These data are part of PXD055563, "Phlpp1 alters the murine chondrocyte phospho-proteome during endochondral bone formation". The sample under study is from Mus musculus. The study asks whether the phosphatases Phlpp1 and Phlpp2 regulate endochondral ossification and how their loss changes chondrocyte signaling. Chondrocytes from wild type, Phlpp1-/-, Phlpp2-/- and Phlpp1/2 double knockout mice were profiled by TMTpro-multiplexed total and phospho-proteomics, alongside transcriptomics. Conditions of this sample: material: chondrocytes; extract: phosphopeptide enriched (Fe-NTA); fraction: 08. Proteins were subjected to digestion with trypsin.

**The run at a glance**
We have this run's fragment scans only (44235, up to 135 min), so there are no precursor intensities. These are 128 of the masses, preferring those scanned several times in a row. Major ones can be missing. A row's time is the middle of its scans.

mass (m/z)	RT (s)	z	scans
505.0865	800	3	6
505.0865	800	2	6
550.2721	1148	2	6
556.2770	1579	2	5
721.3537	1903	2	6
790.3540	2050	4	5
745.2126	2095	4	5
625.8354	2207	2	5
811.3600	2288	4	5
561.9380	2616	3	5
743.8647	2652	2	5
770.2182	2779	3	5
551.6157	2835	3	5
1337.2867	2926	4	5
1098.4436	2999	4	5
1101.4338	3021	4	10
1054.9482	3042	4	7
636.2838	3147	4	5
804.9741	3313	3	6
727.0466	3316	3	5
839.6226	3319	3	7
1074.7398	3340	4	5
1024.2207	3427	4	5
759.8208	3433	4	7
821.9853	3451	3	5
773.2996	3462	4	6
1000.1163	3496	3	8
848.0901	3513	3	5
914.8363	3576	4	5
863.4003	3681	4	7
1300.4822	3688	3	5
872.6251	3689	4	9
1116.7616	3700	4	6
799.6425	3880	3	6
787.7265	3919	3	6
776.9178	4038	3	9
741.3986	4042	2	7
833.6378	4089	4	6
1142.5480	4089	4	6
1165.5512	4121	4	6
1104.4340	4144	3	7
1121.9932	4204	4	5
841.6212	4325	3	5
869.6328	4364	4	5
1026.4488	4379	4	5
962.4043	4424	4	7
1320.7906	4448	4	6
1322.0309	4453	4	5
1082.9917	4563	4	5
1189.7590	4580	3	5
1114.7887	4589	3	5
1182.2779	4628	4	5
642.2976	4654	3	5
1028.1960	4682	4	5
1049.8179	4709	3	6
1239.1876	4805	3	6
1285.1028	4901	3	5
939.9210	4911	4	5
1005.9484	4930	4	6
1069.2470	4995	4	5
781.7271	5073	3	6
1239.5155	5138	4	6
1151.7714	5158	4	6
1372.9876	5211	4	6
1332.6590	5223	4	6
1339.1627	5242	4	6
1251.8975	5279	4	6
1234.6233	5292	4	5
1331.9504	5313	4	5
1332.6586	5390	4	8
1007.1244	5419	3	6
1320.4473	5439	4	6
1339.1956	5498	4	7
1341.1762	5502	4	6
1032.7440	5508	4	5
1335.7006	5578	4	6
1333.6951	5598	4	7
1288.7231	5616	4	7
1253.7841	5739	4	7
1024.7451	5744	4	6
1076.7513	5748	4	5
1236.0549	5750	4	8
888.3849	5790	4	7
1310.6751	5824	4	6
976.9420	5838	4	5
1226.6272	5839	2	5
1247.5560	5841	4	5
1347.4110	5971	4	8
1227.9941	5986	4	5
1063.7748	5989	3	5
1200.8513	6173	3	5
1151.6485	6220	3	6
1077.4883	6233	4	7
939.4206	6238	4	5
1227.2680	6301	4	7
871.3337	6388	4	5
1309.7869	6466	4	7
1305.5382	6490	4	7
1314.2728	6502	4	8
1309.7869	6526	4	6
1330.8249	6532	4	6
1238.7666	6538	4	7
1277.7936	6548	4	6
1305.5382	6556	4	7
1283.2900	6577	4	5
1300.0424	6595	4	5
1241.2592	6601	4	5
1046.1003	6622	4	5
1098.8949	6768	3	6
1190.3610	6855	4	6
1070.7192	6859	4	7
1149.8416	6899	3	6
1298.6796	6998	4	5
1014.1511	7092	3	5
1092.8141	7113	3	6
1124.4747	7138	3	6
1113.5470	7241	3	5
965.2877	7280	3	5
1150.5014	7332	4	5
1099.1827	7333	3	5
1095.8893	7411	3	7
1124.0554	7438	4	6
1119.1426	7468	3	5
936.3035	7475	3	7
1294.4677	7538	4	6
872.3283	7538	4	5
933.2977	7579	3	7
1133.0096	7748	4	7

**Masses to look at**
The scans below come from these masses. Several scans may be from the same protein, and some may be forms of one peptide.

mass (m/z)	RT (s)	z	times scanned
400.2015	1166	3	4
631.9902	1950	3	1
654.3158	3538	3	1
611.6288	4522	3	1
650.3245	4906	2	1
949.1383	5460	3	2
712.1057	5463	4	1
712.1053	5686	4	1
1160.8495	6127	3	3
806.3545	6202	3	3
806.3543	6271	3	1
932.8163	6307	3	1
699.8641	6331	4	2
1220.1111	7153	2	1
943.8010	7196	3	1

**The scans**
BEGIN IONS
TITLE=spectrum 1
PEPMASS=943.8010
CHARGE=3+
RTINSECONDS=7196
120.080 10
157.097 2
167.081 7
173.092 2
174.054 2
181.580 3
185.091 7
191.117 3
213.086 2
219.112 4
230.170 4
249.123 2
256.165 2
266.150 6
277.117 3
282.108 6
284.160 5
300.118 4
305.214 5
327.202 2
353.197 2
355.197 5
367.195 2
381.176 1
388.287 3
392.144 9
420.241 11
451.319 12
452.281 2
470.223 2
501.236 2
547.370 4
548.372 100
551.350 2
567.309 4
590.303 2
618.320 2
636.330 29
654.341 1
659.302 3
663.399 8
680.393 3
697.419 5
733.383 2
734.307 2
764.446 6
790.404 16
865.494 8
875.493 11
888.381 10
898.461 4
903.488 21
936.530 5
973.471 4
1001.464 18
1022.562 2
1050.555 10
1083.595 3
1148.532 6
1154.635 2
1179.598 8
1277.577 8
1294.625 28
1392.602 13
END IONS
Peak annotations: immonium F (120.080), internal PS-28 (157.097), internal PS-18 (167.081), internal AT (173.092), internal PS (185.091), internal AF-28 (191.117), internal DP (213.086), internal AF (219.112), internal FE-28 (249.123), internal PSV-18 (266.150), internal FE (277.117), internal DPS-18 (282.108), internal PSV (284.160), internal DPS (300.118), intact tag (305.214), internal PSVA (355.197), internal FED (392.144), b1 (420.241), y1 (451.319), y2 (548.372), b2 (567.309), b3-98 (636.330), internal PGLFED (659.302), y3 (663.399), b4-98 (733.383), b3 (734.307), y4 (764.446), b5-98 (790.404), y5 (865.494), b5 (888.381), b6-98 (903.488), y6 (936.530), a6 (973.471), b6 (1001.464), b7-98 (1050.555), y7 (1083.595), b7 (1148.532), y8 (1154.635), b8-98 (1179.598), b8 (1277.577), b9-98 (1294.625), b9 (1392.602)
Potential peptides:
- (tmtpro)-DFS(ph)PGLFEDPSVAFATTDPK(tmtpro)	0.99
Source protein: Retinoic acid-induced protein 1 (Rai1, Q61818)

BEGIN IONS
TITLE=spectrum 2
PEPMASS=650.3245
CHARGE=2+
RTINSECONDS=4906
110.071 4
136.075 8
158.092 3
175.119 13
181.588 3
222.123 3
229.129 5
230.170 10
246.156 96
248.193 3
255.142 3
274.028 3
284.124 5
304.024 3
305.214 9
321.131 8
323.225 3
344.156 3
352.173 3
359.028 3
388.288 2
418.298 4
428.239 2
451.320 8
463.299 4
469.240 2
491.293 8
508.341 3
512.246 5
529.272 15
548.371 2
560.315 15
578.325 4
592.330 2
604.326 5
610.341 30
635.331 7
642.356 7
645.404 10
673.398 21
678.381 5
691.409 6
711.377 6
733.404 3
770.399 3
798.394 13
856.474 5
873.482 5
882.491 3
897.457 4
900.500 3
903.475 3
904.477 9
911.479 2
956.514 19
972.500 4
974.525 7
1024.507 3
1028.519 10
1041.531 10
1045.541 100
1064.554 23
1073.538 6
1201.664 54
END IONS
Peak annotations: y1-17 (158.092), y1 (175.119), y2-17 (229.129), y2 (246.156), internal PAD (284.124), intact tag (305.214), y3-17 (344.156), a1 (463.299), b1 (491.293), y5-17 (512.246), y5 (529.272), b2-98 (560.315), y6 (642.356), b3-98 (673.398), y7-98 (711.377), b6-98 (956.514)
Potential peptides:
- (tmtpro)-WS(ph)IPADAR	0.99
Source protein: GTP-binding protein GEM (Gem, P55041)

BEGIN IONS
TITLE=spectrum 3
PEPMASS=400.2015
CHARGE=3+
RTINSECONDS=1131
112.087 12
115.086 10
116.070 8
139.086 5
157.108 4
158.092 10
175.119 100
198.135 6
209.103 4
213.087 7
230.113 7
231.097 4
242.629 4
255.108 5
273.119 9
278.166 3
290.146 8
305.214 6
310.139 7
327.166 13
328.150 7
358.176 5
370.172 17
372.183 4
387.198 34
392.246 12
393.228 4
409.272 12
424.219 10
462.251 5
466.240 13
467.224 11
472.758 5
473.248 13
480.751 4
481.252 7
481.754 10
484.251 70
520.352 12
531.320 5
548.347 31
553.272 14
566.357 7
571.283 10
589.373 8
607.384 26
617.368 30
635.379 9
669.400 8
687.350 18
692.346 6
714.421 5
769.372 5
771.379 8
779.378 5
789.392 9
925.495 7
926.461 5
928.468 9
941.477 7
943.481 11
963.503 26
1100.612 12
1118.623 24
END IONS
Peak annotations: immonium R-17 (112.087), y1-18 (157.108), y1-17 (158.092), y1 (175.119), internal PD (213.087), y4^2 (242.629), y2-17 (273.119), y2 (290.146), intact tag (305.214), internal PPD (310.139), b3^2 (358.176), y3-17 (370.172), y3 (387.198), b1 (392.246), y4-18 (466.240), y4-17 (467.224), y4 (484.251), a2 (520.352), b2-17 (531.320), b2 (548.347), y5-98 (553.272), b3-98 (617.368), a3 (687.350), b4-98 (714.421)
Potential peptides:
- (tmtpro)-SRS(ph)PPDR	0.99
Source protein: F-box/WD repeat-containing protein 8 (Fbxw8, Q8BIA4)

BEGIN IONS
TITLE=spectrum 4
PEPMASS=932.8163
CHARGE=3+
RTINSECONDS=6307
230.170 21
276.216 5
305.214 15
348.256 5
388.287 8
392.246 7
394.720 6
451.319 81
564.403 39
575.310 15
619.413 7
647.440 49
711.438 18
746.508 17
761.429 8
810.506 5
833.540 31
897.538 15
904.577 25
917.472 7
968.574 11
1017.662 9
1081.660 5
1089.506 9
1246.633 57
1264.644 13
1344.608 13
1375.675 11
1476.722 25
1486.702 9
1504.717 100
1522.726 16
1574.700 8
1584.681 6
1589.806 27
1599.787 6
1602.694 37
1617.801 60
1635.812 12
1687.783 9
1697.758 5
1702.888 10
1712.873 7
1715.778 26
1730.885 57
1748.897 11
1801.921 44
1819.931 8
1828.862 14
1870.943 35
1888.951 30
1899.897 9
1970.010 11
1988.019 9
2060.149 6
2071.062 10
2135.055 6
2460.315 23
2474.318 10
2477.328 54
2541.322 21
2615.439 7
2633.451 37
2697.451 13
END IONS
Peak annotations: intact tag (305.214), b1 (392.246), b5-98^2 (394.720), y1 (451.319), y2 (564.403), b3-98 (575.310), y3-64 (647.440), y3 (711.438), y4-64 (746.508), y4 (810.506), y5-64 (833.540), y5 (897.538), y6-64 (904.577), b6-98 (917.472), y6 (968.574), y7-64 (1017.662), y7 (1081.660), b9-98 (1246.633), b9 (1344.608), b10-98 (1375.675), b11-98 (1504.717), a11 (1574.700), b11-18 (1584.681), b11 (1602.694), b12-98 (1617.801), a12 (1687.783), b12-18 (1697.758), b12 (1715.778), b13-98 (1730.885), b14-98 (1801.921), b13 (1828.862), b15-98 (1888.951), b14 (1899.897), b16-98 (1988.019), y16-64 (2060.149), b17-98 (2135.055)
Potential peptides:
- (tmtpro)-SNS(ph)GRELTDEEILASVM(ox)IK(tmtpro)	0.98
Source protein: WD repeat-containing protein 44 (Wdr44, Q6NVE8)

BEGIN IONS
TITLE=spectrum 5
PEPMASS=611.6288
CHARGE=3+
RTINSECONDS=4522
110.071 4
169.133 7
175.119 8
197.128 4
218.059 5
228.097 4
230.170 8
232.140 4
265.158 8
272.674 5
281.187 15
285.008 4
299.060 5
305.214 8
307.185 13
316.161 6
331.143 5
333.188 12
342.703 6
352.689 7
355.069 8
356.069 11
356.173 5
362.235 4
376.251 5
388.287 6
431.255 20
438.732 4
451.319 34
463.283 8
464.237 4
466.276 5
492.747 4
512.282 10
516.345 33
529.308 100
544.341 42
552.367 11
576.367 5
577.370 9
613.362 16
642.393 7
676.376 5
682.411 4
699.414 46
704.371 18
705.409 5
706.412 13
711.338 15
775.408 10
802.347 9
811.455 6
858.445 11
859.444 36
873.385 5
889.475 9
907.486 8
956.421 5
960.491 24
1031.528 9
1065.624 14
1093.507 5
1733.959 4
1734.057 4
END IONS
Peak annotations: internal PV-28 (169.133), y1 (175.119), internal PV (197.128), internal C(cam)G (218.059), y2 (232.140), y5^2 (265.158), intact tag (305.214), y3-17 (316.161), internal C(cam)GL (331.143), y3 (333.188), b1 (362.235), b2-98 (431.255), y5-17 (512.282), y5 (529.308), b3-98 (544.341), y6 (642.393), y7 (699.414), b4-98 (704.371), b5-98 (775.408), b4 (802.347), y8 (859.444), b5 (873.385), b6-18 (956.421), y9 (960.491), y10 (1031.528), b8-98 (1093.507)
Potential peptides:
- (tmtpro)-GS(ph)LC(cam)ATC(cam)GLPVTGR	0.99
Source protein: Transforming growth factor beta-1-induced transcript 1 protein (Tgfb1i1, Q62219)

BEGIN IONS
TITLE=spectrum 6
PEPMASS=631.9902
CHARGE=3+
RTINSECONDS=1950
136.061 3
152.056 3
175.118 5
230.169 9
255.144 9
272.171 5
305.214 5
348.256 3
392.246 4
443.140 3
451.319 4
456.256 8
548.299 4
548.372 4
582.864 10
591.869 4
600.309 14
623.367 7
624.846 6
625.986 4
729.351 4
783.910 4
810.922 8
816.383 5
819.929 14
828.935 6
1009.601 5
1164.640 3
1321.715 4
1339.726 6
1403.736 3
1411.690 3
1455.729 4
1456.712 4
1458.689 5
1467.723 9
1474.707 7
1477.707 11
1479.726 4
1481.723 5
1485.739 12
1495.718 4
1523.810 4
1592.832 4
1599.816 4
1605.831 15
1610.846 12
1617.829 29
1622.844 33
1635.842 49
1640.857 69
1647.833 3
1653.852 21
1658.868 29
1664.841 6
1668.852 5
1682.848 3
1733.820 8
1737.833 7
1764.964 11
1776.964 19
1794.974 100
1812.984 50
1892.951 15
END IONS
Peak annotations: y1 (175.118), y2-17 (255.144), y2 (272.171), intact tag (305.214), b1 (392.246), y4 (456.256), b3-98 (548.299), y6 (600.309), y9^2 (624.846), parent-18^3 (625.986), y7 (729.351), y8 (816.383)
Potential peptides:
- (tmtpro)-SSS(ph)K(tmtpro)SEGSPSPR	0.55
- (tmtpro)-SS(ph)SK(tmtpro)SEGSPSPR	0.35
Source protein: Mitogen-activated protein kinase kinase kinase kinase 4 (Map4k4, P97820)

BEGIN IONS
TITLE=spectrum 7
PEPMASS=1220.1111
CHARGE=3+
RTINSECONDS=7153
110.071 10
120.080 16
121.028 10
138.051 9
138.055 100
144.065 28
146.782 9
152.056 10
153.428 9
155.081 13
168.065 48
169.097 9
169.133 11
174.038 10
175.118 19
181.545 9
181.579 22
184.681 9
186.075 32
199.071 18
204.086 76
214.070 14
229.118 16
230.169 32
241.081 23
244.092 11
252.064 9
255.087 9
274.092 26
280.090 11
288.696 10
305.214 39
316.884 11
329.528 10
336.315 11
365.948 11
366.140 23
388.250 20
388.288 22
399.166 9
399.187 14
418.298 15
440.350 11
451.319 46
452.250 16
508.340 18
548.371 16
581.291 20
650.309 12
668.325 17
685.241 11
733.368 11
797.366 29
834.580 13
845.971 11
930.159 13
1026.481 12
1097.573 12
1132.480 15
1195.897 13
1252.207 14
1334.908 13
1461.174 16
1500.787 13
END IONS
Peak annotations: none
Potential peptides: none found

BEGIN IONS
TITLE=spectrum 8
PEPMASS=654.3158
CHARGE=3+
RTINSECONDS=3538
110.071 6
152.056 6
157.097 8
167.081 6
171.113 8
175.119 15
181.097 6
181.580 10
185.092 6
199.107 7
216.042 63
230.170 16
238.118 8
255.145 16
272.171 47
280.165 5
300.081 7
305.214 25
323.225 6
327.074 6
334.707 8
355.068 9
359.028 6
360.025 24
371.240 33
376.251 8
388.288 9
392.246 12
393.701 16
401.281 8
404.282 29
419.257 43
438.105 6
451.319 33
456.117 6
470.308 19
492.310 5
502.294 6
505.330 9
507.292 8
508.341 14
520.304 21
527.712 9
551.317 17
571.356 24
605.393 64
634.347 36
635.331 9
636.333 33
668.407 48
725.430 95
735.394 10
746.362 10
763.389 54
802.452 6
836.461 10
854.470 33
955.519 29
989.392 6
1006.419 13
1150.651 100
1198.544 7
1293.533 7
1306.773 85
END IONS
Peak annotations: internal PT-28 (171.113), y1 (175.119), internal PT-18 (181.097), internal PT (199.107), immonium Y(ph) (216.042), y2-17 (255.145), y2 (272.171), intact tag (305.214), y6^2 (334.707), y3 (371.240), b1 (419.257), y4 (470.308), a2 (492.310), b2-18 (502.294), b2 (520.304), y5 (571.356), b3 (634.347), y6 (668.407), y7 (725.430), a4 (735.394), b4-17 (746.362), b4 (763.389), y8-18 (836.461), y8 (854.470), y9 (955.519), b5-17 (989.392), b5 (1006.419), y10 (1198.544), b8 (1293.533)
Potential peptides:
- (tmtpro)-NTNEY(ph)TEGPTVVPR	0.99
Source protein: Protein sprouty homolog 2 (Spry2, Q9QXV8)

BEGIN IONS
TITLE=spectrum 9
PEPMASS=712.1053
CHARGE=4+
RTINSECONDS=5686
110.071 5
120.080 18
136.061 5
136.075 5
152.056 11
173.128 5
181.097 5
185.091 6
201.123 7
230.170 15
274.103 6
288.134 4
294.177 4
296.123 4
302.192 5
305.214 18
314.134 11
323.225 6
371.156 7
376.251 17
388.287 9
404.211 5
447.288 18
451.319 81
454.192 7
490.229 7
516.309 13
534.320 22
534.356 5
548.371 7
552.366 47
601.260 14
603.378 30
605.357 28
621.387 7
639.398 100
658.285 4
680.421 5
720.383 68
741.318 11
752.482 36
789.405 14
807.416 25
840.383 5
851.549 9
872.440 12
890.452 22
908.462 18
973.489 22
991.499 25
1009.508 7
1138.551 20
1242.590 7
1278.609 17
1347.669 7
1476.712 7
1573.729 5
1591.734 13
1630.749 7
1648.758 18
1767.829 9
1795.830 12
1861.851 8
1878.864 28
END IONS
Peak annotations: immonium F (120.080), internal TV-28 (173.128), internal TV (201.123), internal SAD (274.103), internal PTD-18 (296.123), intact tag (305.214), internal PTD (314.134), internal PTDG (371.156), b1 (376.251), b2 (447.288), y1 (451.319), b3-18 (516.309), b3 (534.320), y2-18 (534.356), y2 (552.366), b4 (605.357), y3-18 (621.387), y3 (639.398), b5 (720.383), y4 (752.482), b6-18 (789.405), b6 (807.416), y5 (851.549), b7-18 (890.452), b7 (908.462), b8-18 (991.499), b8 (1009.508), b9 (1138.551), b11-98 (1278.609), b13-98 (1476.712), b14-98 (1591.734), b15-98 (1648.758), b16-98 (1795.830)
Potential peptides:
- (tmtpro)-AASADSTTEGT(ph)PTDGFTVLSTK(tmtpro)	0.85
- (tmtpro)-AASADSTTEGTPT(ph)DGFTVLSTK(tmtpro)	0.10
Source protein: Core histone macro-H2A.1 (Macroh2a1, Q9QZQ8)

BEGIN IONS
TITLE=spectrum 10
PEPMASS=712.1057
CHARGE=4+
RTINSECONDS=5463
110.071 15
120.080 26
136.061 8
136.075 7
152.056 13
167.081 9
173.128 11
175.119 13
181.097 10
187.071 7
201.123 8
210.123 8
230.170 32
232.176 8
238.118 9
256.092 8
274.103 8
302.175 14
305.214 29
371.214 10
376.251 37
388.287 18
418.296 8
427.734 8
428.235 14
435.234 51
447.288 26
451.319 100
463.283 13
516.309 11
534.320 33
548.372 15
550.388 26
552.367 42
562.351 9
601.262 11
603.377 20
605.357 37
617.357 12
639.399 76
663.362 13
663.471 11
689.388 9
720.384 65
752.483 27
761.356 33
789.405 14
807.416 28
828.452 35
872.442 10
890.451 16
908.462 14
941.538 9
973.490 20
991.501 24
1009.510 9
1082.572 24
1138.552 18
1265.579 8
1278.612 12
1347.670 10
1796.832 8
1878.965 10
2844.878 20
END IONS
Same precursor as scan 9, but 4 min earlier. Recurring here: that scan's b6, b7, b8, b9, y1, y2, y3 and y4.
Peak annotations: immonium F (120.080), internal TV-28 (173.128), internal AD (187.071), internal TV (201.123), internal SAD-18 (256.092), internal SAD (274.103), intact tag (305.214), b1 (376.251), b2 (447.288), y1 (451.319), b3-18 (516.309), b3 (534.320), y2 (552.367), b4 (605.357), y3 (639.399), b5 (720.384), y4 (752.483), b6-18 (789.405), b6 (807.416), b7-18 (890.451), b7 (908.462), b8-18 (991.501), b8 (1009.510), b9 (1138.552), b11-98 (1278.612)
Potential peptides:
- (tmtpro)-AASADSTTEGT(ph)PTDGFTVLSTK(tmtpro)	0.70
- (tmtpro)-AASADSTTEGTPTDGFT(ph)VLSTK(tmtpro)	0.15
- (tmtpro)-AASADSTTEGTPT(ph)DGFTVLSTK(tmtpro)	0.10
Source protein: Core histone macro-H2A.1 (Macroh2a1, Q9QZQ8)

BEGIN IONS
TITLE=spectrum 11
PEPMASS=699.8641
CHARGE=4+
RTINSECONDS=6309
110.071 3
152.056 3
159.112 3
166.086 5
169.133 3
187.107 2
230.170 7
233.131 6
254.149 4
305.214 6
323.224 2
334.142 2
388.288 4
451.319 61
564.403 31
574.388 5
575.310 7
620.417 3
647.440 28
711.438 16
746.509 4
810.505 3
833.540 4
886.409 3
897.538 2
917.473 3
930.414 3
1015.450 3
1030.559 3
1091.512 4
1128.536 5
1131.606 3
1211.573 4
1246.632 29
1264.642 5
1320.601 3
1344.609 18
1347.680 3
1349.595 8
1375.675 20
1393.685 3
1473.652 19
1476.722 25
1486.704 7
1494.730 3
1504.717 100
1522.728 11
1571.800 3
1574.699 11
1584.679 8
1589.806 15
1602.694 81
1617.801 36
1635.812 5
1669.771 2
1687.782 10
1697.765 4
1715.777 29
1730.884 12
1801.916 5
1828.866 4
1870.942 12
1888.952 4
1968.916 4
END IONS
Same neutral mass as scan 4, at another charge and at about the same time. Recurring here: scan 4's b11, b12, b13, y1, y2, y3, y4 and y5.
Peak annotations: internal SV-28 (159.112), internal SV (187.107), intact tag (305.214), internal SVM(ox) (334.142), y1 (451.319), y2 (564.403), b3-98 (575.310), y3-64 (647.440), y3 (711.438), y4-64 (746.509), y4 (810.505), y5-64 (833.540), b5 (886.409), y5 (897.538), b6-98 (917.473), b6 (1015.450), b7-98 (1030.559), b7 (1128.536), b8-98 (1131.606), b8-18 (1211.573), b9-98 (1246.632), b9 (1344.609), b10-98 (1375.675), b10 (1473.652), b11-98 (1504.717), a11 (1574.699), b11-18 (1584.679), b11 (1602.694), b12-98 (1617.801), a12 (1687.782), b12-18 (1697.765), b12 (1715.777), b13-98 (1730.884), b14-98 (1801.916), b13 (1828.866), b15-98 (1888.952), b15-18 (1968.916)
Potential peptides:
- (tmtpro)-SNS(ph)GRELTDEEILASVM(ox)IK(tmtpro)	0.90
- (tmtpro)-S(ph)NSGRELTDEEILASVM(ox)IK(tmtpro)	0.05
Source protein: WD repeat-containing protein 44 (Wdr44, Q6NVE8)

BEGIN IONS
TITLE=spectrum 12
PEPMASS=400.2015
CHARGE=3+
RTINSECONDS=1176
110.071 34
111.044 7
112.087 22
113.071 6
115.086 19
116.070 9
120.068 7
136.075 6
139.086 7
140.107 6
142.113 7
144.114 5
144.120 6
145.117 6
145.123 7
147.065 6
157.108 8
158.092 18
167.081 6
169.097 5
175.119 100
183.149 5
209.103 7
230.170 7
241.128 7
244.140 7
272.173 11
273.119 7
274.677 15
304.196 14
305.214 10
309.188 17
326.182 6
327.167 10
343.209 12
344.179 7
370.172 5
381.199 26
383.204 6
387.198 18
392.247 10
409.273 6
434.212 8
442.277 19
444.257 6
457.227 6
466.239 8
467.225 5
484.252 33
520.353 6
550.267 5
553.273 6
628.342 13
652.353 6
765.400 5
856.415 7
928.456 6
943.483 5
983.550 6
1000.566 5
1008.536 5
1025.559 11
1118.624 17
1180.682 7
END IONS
Same precursor as scan 3. Shared peaks include scan 3's b1, y1, y3 and y4.
Peak annotations: immonium R-17 (112.087), y1-18 (157.108), y1-17 (158.092), y1 (175.119), y2-17 (273.119), b2^2 (274.677), intact tag (305.214), b3-98^2 (309.188), y3-17 (370.172), y3 (387.198), b1 (392.247), y4-18 (466.239), y4-17 (467.225), y4 (484.252), a2 (520.353), y5-98 (553.273)
Potential peptides:
- (tmtpro)-SRS(ph)PPDR	0.99
Source protein: F-box/WD repeat-containing protein 8 (Fbxw8, Q8BIA4)

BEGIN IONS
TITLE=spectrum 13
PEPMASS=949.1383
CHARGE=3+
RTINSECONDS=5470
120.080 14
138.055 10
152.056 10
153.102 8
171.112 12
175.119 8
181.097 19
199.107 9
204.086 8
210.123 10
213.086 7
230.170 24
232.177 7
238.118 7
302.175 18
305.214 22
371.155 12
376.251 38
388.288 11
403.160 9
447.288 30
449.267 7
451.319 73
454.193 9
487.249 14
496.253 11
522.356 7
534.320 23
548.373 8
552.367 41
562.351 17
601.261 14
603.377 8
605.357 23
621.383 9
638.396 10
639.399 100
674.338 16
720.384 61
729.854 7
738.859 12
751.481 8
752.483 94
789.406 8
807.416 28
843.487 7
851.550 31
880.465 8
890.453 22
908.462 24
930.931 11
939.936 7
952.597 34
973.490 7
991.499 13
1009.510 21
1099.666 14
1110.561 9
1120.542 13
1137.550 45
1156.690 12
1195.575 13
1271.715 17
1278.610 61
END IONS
The same neutral mass as scan 9, at another charge, but 4 min earlier. Shared peaks include that scan's b6, b7, b8, y1, y2, y3, y4 and y5.
Peak annotations: immonium F (120.080), internal PT-28 (171.112), internal PT-18 (181.097), internal PT (199.107), intact tag (305.214), internal PTDG (371.155), b1 (376.251), b2 (447.288), y1 (451.319), b3 (534.320), y2 (552.367), b4 (605.357), y3-18 (621.383), y3 (639.399), b5 (720.384), y4 (752.483), b6-18 (789.406), b6 (807.416), y5 (851.550), a7 (880.465), b7-18 (890.453), b7 (908.462), y6 (952.597), b8-18 (991.499), b8 (1009.510), y7 (1099.666), b9-18 (1120.542), y8 (1156.690), b10 (1195.575), y9 (1271.715), b11-98 (1278.610)
Potential peptides:
- (tmtpro)-AASADSTTEGT(ph)PTDGFTVLSTK(tmtpro)	0.90
- (tmtpro)-AASADSTTEGTPT(ph)DGFTVLSTK(tmtpro)	0.05
Source protein: Core histone macro-H2A.1 (Macroh2a1, Q9QZQ8)

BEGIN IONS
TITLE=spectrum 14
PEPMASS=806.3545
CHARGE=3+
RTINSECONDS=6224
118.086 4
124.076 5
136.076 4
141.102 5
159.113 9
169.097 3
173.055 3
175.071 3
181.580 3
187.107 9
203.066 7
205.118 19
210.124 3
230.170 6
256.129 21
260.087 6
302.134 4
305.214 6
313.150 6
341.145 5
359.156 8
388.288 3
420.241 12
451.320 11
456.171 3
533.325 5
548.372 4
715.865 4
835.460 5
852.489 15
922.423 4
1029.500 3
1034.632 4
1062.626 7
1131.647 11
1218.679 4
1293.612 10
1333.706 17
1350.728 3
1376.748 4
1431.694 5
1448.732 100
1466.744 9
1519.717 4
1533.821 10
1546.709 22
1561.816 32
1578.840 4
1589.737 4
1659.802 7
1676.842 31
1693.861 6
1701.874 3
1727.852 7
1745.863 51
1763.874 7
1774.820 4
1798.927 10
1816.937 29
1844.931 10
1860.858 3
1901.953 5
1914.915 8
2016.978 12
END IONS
Peak annotations: y1 (118.086), immonium Y (136.076), internal GD (173.055), internal SD-28 (175.071), y2-18 (187.107), internal SD (203.066), y2 (205.118), internal GDS (260.087), y3-18 (302.134), intact tag (305.214), y4-18 (359.156), b1 (420.241), b2 (533.325), b4-17 (835.460), b4 (852.489), b13-98^2 (922.423), a6 (1034.632), b6 (1062.626), b7-98 (1131.647), b8-98 (1218.679), b9-98 (1333.706), b9 (1431.694), b10-98 (1448.732), b10 (1546.709), b11-98 (1561.816), b11 (1659.802), b12-98 (1676.842), b12 (1774.820)
Potential peptides:
- (tmtpro)-DLYRPLS(ph)SDDLDS(ph)VGDSV	0.65
- (tmtpro)-DLYRPLSS(ph)DDLDS(ph)VGDSV	0.25
Source protein: Isoform 2 of Serine/threonine-protein kinase DCLK1 (Dclk1, Q9JLM8-2)

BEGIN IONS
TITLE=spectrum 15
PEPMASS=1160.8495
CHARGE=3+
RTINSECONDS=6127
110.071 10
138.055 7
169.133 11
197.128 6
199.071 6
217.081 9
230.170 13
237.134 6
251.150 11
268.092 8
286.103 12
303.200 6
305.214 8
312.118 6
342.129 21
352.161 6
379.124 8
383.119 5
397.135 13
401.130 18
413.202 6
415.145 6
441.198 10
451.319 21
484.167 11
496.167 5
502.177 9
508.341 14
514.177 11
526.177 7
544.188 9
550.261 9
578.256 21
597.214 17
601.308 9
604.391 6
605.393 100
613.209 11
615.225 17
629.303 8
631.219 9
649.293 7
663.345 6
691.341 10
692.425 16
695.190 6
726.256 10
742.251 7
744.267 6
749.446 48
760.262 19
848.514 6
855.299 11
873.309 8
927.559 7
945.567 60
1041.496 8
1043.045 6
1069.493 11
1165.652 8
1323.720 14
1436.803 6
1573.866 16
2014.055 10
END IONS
Peak annotations: immonium H (110.071), internal PV-28 (169.133), internal PV (197.128), internal SE-18 (199.071), internal SE (217.081), internal VH (237.134), internal HL (251.150), y3^2 (303.200), intact tag (305.214), b3-18 (312.118), internal PED (342.129), internal DVH (352.161), internal PEDV (441.198), y1 (451.319), y2 (508.341), b5-98 (514.177), internal PEDVH (578.256), y3 (605.393), b6-98 (615.225), internal PEDVHL (691.341), y4 (692.425), b6-18 (695.190), b7-98 (744.267), y5 (749.446), y6 (848.514), b8-98 (873.309), y7-18 (927.559), y7 (945.567), y18^2 (1043.045), y9 (1165.652), y11 (1323.720), y12 (1436.803), y13 (1573.866), y17 (2014.055)
Potential peptides:
- (ac)-ASES(ph)DTEEFYDAPEDVHLGTGYPVGSPGK(tmtpro)	0.45
- (ac)-AS(ph)ESDTEEFYDAPEDVHLGTGYPVGSPGK(tmtpro)	0.45
- (ac)-ASESDT(ph)EEFYDAPEDVHLGTGYPVGSPGK(tmtpro)	0.05
Source protein: WD repeat-containing protein 44 (Wdr44, Q6NVE8)

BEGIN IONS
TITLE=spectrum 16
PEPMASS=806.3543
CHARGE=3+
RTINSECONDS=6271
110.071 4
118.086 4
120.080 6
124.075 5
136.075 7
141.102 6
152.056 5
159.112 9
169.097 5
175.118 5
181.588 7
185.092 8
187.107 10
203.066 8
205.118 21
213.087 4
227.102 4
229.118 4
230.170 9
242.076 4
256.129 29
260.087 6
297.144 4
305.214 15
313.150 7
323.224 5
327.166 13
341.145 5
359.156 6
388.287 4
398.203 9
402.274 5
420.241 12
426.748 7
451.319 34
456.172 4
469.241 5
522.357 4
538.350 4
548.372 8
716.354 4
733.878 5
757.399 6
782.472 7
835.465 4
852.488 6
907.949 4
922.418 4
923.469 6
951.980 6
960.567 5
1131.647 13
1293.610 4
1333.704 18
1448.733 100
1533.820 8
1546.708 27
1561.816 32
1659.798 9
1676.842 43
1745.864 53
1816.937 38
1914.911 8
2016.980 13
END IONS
Peak annotations: y1 (118.086), immonium Y (136.075), y2-18 (187.107), internal SD (203.066), y2 (205.118), internal DL (229.118), internal GDS-18 (242.076), internal GDS (260.087), intact tag (305.214), y4-18 (359.156), b1 (420.241), b4^2 (426.748), b4-17 (835.465), b4 (852.488), b13-98^2 (922.418), b7-98 (1131.647), b9-98 (1333.704), b10-98 (1448.733), b10 (1546.708), b11-98 (1561.816), b11 (1659.798), b12-98 (1676.842)
Potential peptides:
- (tmtpro)-DLYRPLS(ph)SDDLDS(ph)VGDSV	0.65
- (tmtpro)-DLYRPLSS(ph)DDLDS(ph)VGDSV	0.35
Source protein: Isoform 2 of Serine/threonine-protein kinase DCLK1 (Dclk1, Q9JLM8-2)

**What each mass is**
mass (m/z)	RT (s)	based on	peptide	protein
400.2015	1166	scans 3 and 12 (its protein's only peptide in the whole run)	(tmtpro)-SRS(ph)PPDR	Fbxw8 (rests on one peptide)
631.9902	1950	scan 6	(tmtpro)-SSS(ph)K(tmtpro)SEGSPSPR (site uncertain)	Map4k4
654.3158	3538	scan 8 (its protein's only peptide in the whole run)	(tmtpro)-NTNEY(ph)TEGPTVVPR	Spry2 (rests on one peptide)
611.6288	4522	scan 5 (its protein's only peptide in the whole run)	(tmtpro)-GS(ph)LC(cam)ATC(cam)GLPVTGR	Tgfb1i1 (rests on one peptide)
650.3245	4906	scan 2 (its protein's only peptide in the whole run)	(tmtpro)-WS(ph)IPADAR	Gem (rests on one peptide)
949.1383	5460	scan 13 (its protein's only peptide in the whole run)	(tmtpro)-AASADSTTEGT(ph)PTDGFTVLSTK(tmtpro) (site uncertain)	Macroh2a1 (rests on one peptide)
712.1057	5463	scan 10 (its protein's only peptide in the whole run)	(tmtpro)-AASADSTTEGT(ph)PTDGFTVLSTK(tmtpro) (site uncertain)	Macroh2a1 (rests on one peptide)
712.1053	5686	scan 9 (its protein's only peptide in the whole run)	(tmtpro)-AASADSTTEGT(ph)PTDGFTVLSTK(tmtpro) (site uncertain)	Macroh2a1 (rests on one peptide)
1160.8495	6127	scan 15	(ac)-ASES(ph)DTEEFYDAPEDVHLGTGYPVGSPGK(tmtpro) (site uncertain)	Wdr44
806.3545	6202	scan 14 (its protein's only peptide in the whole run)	(tmtpro)-DLYRPLS(ph)SDDLDS(ph)VGDSV (site uncertain)	Dclk1 (rests on one peptide)
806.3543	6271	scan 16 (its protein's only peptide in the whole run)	(tmtpro)-DLYRPLS(ph)SDDLDS(ph)VGDSV (site uncertain)	Dclk1 (rests on one peptide)
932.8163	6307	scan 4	(tmtpro)-SNS(ph)GRELTDEEILASVM(ox)IK(tmtpro)	Wdr44
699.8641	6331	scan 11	(tmtpro)-SNS(ph)GRELTDEEILASVM(ox)IK(tmtpro) (site uncertain)	Wdr44
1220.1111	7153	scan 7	no label	-
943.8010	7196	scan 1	(tmtpro)-DFS(ph)PGLFEDPSVAFATTDPK(tmtpro)	Rai1

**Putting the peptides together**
- Scans 4, 11 and 15: 2 peptides of WD repeat-containing protein 44 (Wdr44, Q6NVE8). These scans cover residues 2-30 and 344-362 of its 915 residues.